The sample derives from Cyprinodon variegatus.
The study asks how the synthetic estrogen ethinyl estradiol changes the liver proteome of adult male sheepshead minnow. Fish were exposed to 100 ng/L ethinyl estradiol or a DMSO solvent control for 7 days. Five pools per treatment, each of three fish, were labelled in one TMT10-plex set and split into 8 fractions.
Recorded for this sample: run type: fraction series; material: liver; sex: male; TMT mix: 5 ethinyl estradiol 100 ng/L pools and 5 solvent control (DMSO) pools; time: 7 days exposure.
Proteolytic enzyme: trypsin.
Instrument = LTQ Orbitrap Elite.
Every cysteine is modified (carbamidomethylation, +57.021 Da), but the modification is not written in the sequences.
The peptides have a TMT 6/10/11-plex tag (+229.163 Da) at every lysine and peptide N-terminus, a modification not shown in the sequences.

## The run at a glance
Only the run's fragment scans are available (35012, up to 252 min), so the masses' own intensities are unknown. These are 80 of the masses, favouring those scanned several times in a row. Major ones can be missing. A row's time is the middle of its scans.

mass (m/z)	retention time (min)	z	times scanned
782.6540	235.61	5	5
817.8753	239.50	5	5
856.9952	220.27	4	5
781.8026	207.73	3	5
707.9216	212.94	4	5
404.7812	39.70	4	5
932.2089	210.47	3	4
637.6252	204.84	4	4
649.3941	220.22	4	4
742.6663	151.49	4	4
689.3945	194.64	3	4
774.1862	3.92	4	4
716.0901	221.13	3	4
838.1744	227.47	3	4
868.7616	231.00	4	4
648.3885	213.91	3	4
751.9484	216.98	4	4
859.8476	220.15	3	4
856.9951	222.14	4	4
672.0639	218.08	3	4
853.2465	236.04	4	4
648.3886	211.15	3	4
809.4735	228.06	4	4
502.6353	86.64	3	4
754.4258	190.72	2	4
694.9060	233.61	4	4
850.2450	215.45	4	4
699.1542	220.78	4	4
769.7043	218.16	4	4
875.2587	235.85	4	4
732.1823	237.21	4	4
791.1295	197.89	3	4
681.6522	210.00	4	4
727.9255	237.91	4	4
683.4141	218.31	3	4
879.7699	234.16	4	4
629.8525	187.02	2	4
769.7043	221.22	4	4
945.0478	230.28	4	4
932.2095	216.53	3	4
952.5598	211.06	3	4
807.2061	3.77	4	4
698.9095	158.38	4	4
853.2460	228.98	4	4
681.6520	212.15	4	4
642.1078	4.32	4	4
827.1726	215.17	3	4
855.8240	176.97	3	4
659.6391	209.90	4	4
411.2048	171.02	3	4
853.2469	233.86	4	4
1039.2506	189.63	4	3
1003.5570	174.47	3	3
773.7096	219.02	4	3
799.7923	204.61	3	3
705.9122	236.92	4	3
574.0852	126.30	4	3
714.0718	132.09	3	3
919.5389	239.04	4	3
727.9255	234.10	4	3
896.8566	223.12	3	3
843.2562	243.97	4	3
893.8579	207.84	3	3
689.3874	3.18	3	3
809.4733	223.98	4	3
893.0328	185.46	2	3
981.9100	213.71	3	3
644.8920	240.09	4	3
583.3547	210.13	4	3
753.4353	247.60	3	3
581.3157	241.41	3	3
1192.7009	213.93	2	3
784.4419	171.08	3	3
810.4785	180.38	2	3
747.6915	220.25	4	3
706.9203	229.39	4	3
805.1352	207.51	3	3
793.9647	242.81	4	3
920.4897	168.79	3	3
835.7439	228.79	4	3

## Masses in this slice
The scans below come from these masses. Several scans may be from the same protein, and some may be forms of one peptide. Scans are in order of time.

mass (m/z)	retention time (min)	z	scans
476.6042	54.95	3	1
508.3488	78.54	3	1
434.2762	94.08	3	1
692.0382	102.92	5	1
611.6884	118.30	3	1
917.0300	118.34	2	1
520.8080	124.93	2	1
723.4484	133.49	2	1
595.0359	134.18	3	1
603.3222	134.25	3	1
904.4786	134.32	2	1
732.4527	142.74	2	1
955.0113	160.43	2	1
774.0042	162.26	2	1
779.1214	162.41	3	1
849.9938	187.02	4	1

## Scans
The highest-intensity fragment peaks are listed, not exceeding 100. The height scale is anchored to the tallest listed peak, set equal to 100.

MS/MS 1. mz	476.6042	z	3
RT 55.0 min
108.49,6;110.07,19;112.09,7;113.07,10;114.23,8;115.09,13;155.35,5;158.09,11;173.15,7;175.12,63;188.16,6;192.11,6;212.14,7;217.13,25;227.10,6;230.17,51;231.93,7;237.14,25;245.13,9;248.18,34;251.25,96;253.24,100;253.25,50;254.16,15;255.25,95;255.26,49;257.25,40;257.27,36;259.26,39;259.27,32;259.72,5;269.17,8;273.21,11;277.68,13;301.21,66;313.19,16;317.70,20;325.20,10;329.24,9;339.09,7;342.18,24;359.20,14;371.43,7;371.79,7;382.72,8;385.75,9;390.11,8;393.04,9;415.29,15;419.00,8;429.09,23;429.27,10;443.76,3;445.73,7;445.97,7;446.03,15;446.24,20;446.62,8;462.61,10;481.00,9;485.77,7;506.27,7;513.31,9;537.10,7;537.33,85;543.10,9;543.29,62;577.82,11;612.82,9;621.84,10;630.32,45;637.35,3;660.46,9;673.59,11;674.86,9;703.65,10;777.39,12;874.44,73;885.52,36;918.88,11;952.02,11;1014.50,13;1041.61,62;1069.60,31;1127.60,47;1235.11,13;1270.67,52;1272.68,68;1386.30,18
Assignment: APRPFSPSPSR 0.99
Peak assignments: 112.09 -> Imm-R-NH3, 158.09 -> y1-NH3+, 175.12 -> y1+, 230.17 -> whole tag, 269.17 -> b3-NH3++, 273.21 -> a1+, 277.68 -> b3++, 301.21 -> b1+, 317.70 -> b4-NH3++, 342.18 -> y3-NH3+, 359.20 -> y3+, 446.24 -> y4+, 537.33 -> b3-NH3+, 543.29 -> y5+, 630.32 -> y6+, 777.39 -> y7+, 874.44 -> y8+, 885.52 -> b6+, 1041.61 -> a8+, 1069.60 -> b8+, 1127.60 -> y10+

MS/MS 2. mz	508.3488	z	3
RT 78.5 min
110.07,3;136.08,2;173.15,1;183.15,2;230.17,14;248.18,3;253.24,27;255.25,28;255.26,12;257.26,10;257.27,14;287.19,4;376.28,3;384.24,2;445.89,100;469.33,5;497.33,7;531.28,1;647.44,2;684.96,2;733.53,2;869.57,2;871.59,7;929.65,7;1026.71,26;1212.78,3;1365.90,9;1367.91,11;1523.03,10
Assignment: GPLPPVKK 0.99
Peak assignments: 230.17 -> whole tag, 287.19 -> b1+, 376.28 -> y1+, 384.24 -> b2+, 469.33 -> a3+, 497.33 -> b3+, 733.53 -> y2+, 929.65 -> y4+, 1026.71 -> y5+, 1523.03 -> precursor+

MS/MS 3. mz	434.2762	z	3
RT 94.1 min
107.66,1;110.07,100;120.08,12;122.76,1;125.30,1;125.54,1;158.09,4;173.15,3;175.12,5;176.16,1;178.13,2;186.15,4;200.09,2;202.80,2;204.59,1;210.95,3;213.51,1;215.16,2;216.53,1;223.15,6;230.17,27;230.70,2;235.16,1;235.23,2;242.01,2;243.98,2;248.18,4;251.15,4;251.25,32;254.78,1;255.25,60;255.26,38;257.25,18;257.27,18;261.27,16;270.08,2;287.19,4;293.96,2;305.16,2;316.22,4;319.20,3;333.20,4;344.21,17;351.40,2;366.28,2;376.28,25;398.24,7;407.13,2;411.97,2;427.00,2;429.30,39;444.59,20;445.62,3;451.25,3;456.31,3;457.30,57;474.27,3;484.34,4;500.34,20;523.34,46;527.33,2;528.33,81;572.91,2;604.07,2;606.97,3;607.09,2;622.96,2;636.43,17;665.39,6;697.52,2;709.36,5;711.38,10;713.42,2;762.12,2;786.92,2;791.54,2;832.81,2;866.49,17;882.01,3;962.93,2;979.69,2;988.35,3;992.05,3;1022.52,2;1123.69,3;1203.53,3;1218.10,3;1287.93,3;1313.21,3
Assignment: GGIAHLFK 0.99
Peak assignments: 110.07 -> Imm-H, 120.08 -> Imm-F, 223.15 -> int(HL-CO), 230.17 -> whole tag, 251.15 -> int(HL), 287.19 -> b1+, 316.22 -> a2+, 333.20 -> b5++, 344.21 -> b2+, 376.28 -> y1+, 429.30 -> a3+, 457.30 -> b3+, 500.34 -> a4+, 523.34 -> y2+, 528.33 -> b4+, 636.43 -> y3+, 665.39 -> b5+

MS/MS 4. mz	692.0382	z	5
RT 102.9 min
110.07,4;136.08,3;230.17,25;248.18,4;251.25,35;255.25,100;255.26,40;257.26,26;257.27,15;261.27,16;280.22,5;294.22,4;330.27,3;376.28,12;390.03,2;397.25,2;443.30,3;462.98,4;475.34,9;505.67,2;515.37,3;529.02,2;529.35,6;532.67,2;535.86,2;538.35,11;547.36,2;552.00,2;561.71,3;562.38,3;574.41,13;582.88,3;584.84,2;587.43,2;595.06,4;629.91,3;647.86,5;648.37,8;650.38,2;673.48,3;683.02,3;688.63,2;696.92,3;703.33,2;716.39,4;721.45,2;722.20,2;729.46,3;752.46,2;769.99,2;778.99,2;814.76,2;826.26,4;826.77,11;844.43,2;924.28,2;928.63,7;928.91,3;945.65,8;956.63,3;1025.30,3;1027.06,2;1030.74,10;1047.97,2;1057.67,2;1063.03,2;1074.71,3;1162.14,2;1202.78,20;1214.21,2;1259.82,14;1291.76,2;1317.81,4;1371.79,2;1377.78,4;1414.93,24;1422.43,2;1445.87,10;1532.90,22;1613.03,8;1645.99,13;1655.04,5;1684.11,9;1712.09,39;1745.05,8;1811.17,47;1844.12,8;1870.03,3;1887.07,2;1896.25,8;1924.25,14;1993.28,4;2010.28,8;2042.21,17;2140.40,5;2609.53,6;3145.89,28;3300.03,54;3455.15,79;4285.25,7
Assignment: KVGNVTKPTVVISQDGDKVVVK 0.99
Peak assignments: 230.17 -> whole tag, 294.22 -> b1++, 376.28 -> y1+, 397.25 -> int(PTVV), 475.34 -> y2+, 529.35 -> b6++, 538.35 -> b9+++, 574.41 -> y3+, 587.43 -> b1+, 673.48 -> y4+, 688.63 -> precursor-NH3^5, 928.63 -> a5+, 956.63 -> b5+, 1030.74 -> y5+, 1057.67 -> b6+, 1202.78 -> y7+, 1317.81 -> y8+, 1414.93 -> b7+, 1445.87 -> y9+, 1532.90 -> y10+, 1613.03 -> b9+, 1645.99 -> y11+, 1684.11 -> a10+, 1712.09 -> b10+, 1745.05 -> y12+, 1811.17 -> b11+, 1844.12 -> y13+, 1896.25 -> a12+, 1924.25 -> b12+, 1993.28 -> b13-H2O+, 2042.21 -> y15+

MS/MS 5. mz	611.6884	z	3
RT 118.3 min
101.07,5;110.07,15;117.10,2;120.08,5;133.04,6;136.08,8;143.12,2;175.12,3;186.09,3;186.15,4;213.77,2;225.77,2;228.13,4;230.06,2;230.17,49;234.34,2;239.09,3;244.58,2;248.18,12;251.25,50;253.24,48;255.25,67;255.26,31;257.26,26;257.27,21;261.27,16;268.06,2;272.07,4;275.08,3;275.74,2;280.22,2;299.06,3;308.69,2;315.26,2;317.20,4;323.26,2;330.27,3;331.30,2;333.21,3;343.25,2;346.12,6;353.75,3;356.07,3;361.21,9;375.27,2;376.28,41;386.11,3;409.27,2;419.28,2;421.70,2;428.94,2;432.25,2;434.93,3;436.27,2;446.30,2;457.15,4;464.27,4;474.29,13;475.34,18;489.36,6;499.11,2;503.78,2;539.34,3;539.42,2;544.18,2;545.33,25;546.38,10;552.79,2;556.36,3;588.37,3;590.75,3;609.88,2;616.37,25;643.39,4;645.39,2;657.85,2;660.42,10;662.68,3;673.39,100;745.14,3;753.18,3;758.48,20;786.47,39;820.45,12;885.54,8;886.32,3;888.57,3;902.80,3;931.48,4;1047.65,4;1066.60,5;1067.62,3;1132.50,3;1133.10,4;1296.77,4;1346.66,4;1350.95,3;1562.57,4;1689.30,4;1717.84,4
Assignment: MLAAGIVQCNAVK 0.99
Peak assignments: 101.07 -> Imm-Q, 133.04 -> Imm-C(cam), 230.17 -> whole tag, 333.21 -> a1+, 346.12 -> int(CNA), 361.21 -> b1+, 376.28 -> y1+, 446.30 -> a2+, 474.29 -> b2+, 475.34 -> y2+, 545.33 -> b3+, 546.38 -> y3+, 588.37 -> a4+, 616.37 -> b4+, 643.39 -> y4-NH3+, 660.42 -> y4+, 673.39 -> b5+, 758.48 -> a6+, 786.47 -> b6+, 820.45 -> y5+, 885.54 -> b7+, 931.48 -> y6-NH3+

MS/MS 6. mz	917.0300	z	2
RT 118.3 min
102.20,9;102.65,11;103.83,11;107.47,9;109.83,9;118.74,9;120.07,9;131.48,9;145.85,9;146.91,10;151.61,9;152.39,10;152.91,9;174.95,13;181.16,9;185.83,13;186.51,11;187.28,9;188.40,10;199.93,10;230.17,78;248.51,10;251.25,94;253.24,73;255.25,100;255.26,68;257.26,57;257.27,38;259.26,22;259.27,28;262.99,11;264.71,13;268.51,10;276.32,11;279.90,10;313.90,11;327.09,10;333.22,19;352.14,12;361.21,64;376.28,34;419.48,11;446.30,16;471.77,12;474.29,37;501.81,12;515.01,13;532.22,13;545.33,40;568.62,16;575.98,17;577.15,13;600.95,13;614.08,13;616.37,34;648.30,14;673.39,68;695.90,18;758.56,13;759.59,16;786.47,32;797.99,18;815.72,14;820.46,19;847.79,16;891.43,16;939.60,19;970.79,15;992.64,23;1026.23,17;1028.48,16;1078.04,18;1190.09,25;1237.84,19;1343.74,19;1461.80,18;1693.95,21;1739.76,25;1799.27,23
The same neutral mass as scan 5, in a different charge state and at about the same time. The peaks in common include scan 5's b1+, b2+, b3+, b4+, b5+, b6+, y1+ and y5+.
Assignment: MLAAGIVQCNAVK 0.99
Peak assignments: 230.17 -> whole tag, 333.22 -> a1+, 361.21 -> b1+, 376.28 -> y1+, 446.30 -> a2+, 474.29 -> b2+, 545.33 -> b3+, 616.37 -> b4+, 673.39 -> b5+, 786.47 -> b6+, 820.46 -> y5+

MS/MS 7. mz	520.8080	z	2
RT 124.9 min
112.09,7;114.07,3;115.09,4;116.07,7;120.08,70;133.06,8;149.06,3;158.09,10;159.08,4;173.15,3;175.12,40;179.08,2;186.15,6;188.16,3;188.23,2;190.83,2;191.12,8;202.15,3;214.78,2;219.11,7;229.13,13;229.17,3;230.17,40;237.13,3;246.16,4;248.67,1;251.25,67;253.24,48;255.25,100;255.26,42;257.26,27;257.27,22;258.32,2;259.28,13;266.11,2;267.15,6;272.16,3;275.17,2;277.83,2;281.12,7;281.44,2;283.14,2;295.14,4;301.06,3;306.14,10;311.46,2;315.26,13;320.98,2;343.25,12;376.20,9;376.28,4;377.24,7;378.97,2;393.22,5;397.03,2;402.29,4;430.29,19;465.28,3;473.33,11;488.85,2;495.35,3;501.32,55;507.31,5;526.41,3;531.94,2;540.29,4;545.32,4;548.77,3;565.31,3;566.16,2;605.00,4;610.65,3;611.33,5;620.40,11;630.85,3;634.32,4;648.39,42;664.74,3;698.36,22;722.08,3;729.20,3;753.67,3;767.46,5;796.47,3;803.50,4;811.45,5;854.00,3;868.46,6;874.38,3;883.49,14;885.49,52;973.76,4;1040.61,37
Assignment: LSAFFAR 0.95
Peak assignments: 112.09 -> Imm-R-NH3, 120.08 -> Imm-F, 158.09 -> y1-NH3+, 175.12 -> y1+, 229.13 -> y2-NH3+, 230.17 -> whole tag, 246.16 -> y2+, 306.14 -> int(SAF), 315.26 -> a1+, 343.25 -> b1+, 376.20 -> y3-NH3+, 393.22 -> y3+, 402.29 -> a2+, 430.29 -> b2+, 473.33 -> a3+, 501.32 -> b3+, 540.29 -> y4+, 611.33 -> y5+, 620.40 -> a4+, 648.39 -> b4+, 698.36 -> y6+, 1040.61 -> precursor+

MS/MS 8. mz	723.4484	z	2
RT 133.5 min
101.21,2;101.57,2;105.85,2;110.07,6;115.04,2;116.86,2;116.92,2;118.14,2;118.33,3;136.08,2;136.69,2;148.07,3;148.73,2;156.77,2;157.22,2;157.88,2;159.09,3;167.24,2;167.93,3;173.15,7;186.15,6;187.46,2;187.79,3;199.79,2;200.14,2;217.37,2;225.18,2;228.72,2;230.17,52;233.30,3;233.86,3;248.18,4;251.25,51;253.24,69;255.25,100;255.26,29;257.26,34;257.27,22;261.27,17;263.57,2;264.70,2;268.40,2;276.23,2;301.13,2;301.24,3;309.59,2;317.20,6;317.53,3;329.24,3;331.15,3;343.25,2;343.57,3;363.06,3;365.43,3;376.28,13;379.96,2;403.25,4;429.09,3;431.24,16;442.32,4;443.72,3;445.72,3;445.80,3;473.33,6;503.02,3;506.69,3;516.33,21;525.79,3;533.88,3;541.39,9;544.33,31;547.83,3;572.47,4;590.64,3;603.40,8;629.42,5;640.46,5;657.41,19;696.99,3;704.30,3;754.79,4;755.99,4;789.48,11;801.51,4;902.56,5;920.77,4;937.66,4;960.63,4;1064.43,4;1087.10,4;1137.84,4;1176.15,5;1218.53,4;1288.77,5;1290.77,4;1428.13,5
Assignment: SNLIWNLK 0.98
Peak assignments: 159.09 -> Imm-W, 230.17 -> whole tag, 317.20 -> b1+, 376.28 -> y1+, 403.25 -> a2+, 431.24 -> b2+, 516.33 -> a3+, 544.33 -> b3+, 603.40 -> y3+, 629.42 -> a4+, 657.41 -> b4+, 789.48 -> y4+, 902.56 -> y5+

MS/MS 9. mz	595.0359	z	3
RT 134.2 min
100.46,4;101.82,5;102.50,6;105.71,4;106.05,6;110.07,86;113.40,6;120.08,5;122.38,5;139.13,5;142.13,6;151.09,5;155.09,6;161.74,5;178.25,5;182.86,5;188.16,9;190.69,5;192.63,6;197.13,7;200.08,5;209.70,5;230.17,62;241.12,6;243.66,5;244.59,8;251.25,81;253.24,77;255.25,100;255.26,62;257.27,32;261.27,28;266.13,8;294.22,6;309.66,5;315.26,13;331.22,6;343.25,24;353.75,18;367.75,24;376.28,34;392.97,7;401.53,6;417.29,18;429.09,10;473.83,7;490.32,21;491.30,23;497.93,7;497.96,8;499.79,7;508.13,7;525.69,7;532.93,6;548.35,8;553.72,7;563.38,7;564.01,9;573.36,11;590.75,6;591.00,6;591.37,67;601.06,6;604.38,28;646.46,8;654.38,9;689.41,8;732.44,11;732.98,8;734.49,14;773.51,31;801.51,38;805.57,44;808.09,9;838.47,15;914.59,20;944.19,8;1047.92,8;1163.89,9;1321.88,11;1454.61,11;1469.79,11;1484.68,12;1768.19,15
Assignment: IFTPLLHQIDK 0.99
Peak assignments: 110.07 -> Imm-H, 120.08 -> Imm-F, 230.17 -> whole tag, 315.26 -> a1+, 343.25 -> b1+, 376.28 -> y1+, 490.32 -> b2+, 491.30 -> y2+, 563.38 -> a3+, 573.36 -> b3-H2O+, 591.37 -> b3+, 604.38 -> y3+, 732.44 -> y4+, 773.51 -> a5+, 801.51 -> b5+, 914.59 -> b6+

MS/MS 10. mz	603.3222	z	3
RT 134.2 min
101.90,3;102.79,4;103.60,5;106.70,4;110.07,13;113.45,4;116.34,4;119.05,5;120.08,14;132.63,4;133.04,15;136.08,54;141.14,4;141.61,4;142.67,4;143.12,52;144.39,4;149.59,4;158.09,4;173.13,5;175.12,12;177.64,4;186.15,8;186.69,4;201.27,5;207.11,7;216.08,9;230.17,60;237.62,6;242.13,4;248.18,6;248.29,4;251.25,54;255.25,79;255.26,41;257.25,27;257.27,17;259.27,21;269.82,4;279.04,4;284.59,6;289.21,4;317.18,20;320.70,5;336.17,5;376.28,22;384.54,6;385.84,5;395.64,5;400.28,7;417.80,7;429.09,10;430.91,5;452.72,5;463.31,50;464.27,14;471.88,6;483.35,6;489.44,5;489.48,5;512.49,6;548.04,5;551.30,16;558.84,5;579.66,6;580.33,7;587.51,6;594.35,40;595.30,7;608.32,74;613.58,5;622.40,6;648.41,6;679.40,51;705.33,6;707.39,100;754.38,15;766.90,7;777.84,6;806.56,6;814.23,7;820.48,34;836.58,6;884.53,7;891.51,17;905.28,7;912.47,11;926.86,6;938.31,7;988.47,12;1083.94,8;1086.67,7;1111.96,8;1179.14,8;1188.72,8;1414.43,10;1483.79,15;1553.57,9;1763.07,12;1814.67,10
Assignment: SFSGVLAYCMSK 0.99
Peak assignments: 120.08 -> Imm-F, 133.04 -> Imm-C(cam), 136.08 -> Imm-Y, 230.17 -> whole tag, 289.21 -> a1+, 376.28 -> y1+, 463.31 -> y2+, 464.27 -> b2+, 551.30 -> b3+, 580.33 -> a4+, 594.35 -> y3+, 608.32 -> b4+, 679.40 -> a5+, 707.39 -> b5+, 754.38 -> y4+, 820.48 -> b6+, 891.51 -> b7+, 988.47 -> y6+

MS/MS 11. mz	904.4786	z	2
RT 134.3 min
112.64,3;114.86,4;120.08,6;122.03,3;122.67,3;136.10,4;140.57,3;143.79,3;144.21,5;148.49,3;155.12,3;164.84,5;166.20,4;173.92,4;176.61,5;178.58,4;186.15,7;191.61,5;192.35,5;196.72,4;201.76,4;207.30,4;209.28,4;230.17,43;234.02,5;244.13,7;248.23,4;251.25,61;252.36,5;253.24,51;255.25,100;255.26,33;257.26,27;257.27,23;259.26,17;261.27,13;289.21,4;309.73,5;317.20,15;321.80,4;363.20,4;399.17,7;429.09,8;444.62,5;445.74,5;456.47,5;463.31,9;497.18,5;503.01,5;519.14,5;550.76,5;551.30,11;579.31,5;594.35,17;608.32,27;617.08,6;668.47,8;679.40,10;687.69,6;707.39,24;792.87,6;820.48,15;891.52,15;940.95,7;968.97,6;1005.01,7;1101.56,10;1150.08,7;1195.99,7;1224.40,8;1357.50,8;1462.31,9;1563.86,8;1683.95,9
Same neutral mass as scan 10, in a different charge state and at about the same time. Shared peaks include that scan's b3+, b4+, b5+, b6+, b7+, y2+ and y3+.
Assignment: SFSGVLAYCMSK 0.99
Peak assignments: 120.08 -> Imm-F, 230.17 -> whole tag, 289.21 -> a1+, 317.20 -> b1+, 463.31 -> y2+, 551.30 -> b3+, 594.35 -> y3+, 608.32 -> b4+, 679.40 -> a5+, 707.39 -> b5+, 820.48 -> b6+, 891.52 -> b7+, 1101.56 -> y7+

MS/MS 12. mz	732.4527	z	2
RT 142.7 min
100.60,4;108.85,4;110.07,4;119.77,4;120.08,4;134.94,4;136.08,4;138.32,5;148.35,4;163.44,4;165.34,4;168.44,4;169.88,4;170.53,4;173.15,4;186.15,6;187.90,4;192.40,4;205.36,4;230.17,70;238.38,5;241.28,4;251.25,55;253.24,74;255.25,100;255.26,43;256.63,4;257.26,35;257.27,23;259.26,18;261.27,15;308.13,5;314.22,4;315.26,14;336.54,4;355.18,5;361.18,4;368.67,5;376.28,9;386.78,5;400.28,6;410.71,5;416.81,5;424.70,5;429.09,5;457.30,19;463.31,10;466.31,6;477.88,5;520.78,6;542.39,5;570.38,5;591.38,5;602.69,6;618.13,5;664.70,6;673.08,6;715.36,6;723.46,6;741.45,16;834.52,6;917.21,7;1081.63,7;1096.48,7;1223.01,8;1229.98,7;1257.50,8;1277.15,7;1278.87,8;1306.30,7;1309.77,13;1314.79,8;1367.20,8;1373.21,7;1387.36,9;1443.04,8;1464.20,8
Assignment: LGGIGNFLSK 0.90
Peak assignments: 120.08 -> Imm-F, 230.17 -> whole tag, 315.26 -> a1+, 376.28 -> y1+, 400.28 -> b2+, 457.30 -> b3+, 463.31 -> y2+, 542.39 -> a4+, 570.38 -> b4+, 723.46 -> y4+, 741.45 -> b6+

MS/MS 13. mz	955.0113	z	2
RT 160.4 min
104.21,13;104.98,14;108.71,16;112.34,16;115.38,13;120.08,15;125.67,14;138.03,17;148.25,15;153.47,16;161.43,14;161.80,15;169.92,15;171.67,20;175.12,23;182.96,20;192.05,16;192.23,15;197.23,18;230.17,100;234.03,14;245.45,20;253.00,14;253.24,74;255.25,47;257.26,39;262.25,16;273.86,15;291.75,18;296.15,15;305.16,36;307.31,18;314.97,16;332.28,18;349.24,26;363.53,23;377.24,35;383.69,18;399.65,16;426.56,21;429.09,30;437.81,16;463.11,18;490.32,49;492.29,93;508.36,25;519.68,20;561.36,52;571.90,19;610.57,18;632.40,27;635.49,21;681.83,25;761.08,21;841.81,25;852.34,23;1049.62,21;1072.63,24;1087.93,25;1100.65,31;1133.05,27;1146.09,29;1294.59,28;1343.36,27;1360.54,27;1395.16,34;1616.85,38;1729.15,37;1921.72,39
Assignment: FLAAPPSGNFADAVFR 0.75
Peak assignments: 120.08 -> Imm-F, 175.12 -> y1+, 230.17 -> whole tag, 305.16 -> y2-NH3+, 349.24 -> a1+, 377.24 -> b1+, 490.32 -> b2+, 492.29 -> y4+, 561.36 -> b3+, 632.40 -> b4+

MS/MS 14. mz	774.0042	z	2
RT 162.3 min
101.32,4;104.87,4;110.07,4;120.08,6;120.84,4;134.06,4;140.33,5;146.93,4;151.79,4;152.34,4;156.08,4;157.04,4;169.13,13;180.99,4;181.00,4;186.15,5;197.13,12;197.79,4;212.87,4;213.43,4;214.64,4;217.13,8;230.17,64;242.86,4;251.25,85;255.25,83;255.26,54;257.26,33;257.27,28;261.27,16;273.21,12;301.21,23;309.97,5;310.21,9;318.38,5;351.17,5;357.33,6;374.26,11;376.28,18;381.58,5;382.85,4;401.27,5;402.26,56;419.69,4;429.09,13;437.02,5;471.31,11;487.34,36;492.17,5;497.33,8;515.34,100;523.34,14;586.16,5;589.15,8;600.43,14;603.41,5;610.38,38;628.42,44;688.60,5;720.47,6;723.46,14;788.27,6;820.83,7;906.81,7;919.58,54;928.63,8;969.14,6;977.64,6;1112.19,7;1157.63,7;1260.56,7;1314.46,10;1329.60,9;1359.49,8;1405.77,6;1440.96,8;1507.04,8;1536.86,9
Assignment: ATLIPVLSFK 0.99
Peak assignments: 120.08 -> Imm-F, 230.17 -> whole tag, 273.21 -> a1+, 301.21 -> b1+, 310.21 -> int(IPV), 374.26 -> a2+, 376.28 -> y1+, 402.26 -> b2+, 487.34 -> a3+, 497.33 -> b3-H2O+, 515.34 -> b3+, 523.34 -> y2+, 600.43 -> a4+, 610.38 -> y3+, 628.42 -> b4+, 723.46 -> y4+, 919.58 -> y6+

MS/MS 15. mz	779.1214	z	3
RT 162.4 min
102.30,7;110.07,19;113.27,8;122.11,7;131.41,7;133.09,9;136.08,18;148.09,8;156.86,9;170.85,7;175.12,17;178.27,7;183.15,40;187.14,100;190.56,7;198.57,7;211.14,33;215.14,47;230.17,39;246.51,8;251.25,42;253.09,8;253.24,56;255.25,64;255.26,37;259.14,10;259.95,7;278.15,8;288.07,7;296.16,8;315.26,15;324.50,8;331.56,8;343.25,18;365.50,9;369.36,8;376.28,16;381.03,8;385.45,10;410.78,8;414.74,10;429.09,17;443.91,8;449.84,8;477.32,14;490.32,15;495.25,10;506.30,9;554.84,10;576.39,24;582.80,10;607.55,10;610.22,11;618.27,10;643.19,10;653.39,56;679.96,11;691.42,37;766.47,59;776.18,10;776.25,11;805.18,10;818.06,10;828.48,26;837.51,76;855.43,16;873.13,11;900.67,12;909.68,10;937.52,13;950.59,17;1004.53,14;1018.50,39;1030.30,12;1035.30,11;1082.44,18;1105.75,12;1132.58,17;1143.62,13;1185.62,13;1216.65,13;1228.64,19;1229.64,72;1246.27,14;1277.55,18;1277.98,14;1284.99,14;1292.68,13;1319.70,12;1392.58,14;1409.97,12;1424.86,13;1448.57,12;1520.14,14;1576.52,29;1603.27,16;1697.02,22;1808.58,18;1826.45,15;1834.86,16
Assignment: LFYLALPPTVYHDVTK 0.99
Peak assignments: 110.07 -> Imm-H, 136.08 -> Imm-Y, 230.17 -> whole tag, 278.15 -> int(PPT-H2O), 296.16 -> int(PPT), 315.26 -> a1+, 343.25 -> b1+, 376.28 -> y1+, 414.74 -> y5++, 477.32 -> y2+, 490.32 -> b2+, 576.39 -> y3+, 653.39 -> b3+, 691.42 -> y4+, 766.47 -> b4+, 828.48 -> y5+, 837.51 -> b5+, 950.59 -> b6+

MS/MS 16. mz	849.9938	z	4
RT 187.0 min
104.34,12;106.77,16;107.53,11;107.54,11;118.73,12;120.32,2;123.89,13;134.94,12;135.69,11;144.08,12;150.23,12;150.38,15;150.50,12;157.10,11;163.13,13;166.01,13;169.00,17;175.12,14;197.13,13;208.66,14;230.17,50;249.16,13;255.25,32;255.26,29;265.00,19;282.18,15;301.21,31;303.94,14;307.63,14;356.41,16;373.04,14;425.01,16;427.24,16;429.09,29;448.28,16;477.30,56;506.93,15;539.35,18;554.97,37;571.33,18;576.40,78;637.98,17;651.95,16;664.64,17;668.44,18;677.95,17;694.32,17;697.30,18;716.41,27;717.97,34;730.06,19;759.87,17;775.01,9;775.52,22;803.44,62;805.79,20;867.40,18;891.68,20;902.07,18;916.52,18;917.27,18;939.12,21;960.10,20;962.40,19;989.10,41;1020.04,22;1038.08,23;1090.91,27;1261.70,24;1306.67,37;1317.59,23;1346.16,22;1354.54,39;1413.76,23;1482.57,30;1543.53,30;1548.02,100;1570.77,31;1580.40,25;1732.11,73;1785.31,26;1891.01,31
Assignment: APIAVLKPSVLPSMNLGGFEISPPVTFR at M+1 0.90
Peak assignments: 175.12 -> y1+, 230.17 -> whole tag, 282.18 -> int(PIA), 301.21 -> b1+, 576.40 -> b7++, 668.44 -> b9++, 716.41 -> y6+, 717.97 -> b10++, 803.44 -> y7+, 916.52 -> y8+, 989.10 -> b15++, 1306.67 -> y12+, 1548.02 -> b11+, 1732.11 -> b13+

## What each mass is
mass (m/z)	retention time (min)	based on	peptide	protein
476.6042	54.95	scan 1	APRPFSPSPSR	Cordon-bleu WH2 repeat protein like 1 (A0A3Q2C8X7)
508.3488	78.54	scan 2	GPLPPVKK	Cordon-bleu WH2 repeat protein like 1 (A0A3Q2C8X7)
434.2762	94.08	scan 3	GGIAHLFK	Dihydrolipoyl dehydrogenase (A0A3Q2GGT5)
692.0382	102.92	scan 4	KVGNVTKPTVVISQDGDKVVVK	Cellular retinoic acid-binding protein 1 (A0A3Q2DP56)
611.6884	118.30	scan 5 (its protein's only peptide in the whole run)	MLAAGIVQCNAVK	Alpha-methylacyl-CoA racemase (A0A3Q2CEQ9) (rests on one peptide)
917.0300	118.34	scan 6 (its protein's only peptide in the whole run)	MLAAGIVQCNAVK	Alpha-methylacyl-CoA racemase (A0A3Q2CEQ9) (rests on one peptide)
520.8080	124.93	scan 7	LSAFFAR	Glucose-6-phosphate 1-dehydrogenase (A0A3Q2D628)
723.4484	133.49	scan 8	SNLIWNLK	DnaJ heat shock protein family (Hsp40) member C13 (A0A3Q2DYN5)
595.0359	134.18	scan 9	IFTPLLHQIDK	Glucose-6-phosphate 1-dehydrogenase (A0A3Q2D628)
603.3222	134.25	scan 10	SFSGVLAYCMSK	Zgc:101858 (A0A3Q2E055)
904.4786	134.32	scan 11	SFSGVLAYCMSK	Zgc:101858 (A0A3Q2E055)
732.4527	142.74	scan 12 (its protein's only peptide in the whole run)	LGGIGNFLSK	RNA helicase (A0A3Q2DYL2) (rests on one peptide)
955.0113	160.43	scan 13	FLAAPPSGNFADAVFR (uncertain)	DnaJ heat shock protein family (Hsp40) member C13 (A0A3Q2DYN5), if the peptide is right
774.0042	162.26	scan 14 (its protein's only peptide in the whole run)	ATLIPVLSFK	Uroporphyrinogen-III synthase (A0A3Q2DUU0) (rests on one peptide)
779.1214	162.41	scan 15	LFYLALPPTVYHDVTK	Glucose-6-phosphate 1-dehydrogenase (A0A3Q2D628)
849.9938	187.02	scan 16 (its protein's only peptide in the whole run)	APIAVLKPSVLPSMNLGGFEISPPVTFR at M+1	Nucleophosmin (A0A3Q2E6E7) (rests on one peptide)

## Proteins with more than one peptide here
- Scans 1 and 2: 2 peptides of Cordon-bleu WH2 repeat protein like 1 (A0A3Q2C8X7). These scans cover residues 539-546 and 933-943 of its 1006 residues.
- Scans 7, 9 and 15: 3 peptides of Glucose-6-phosphate 1-dehydrogenase (A0A3Q2D628). These scans cover residues 96-102, 135-150 and 462-472 of its 513 residues.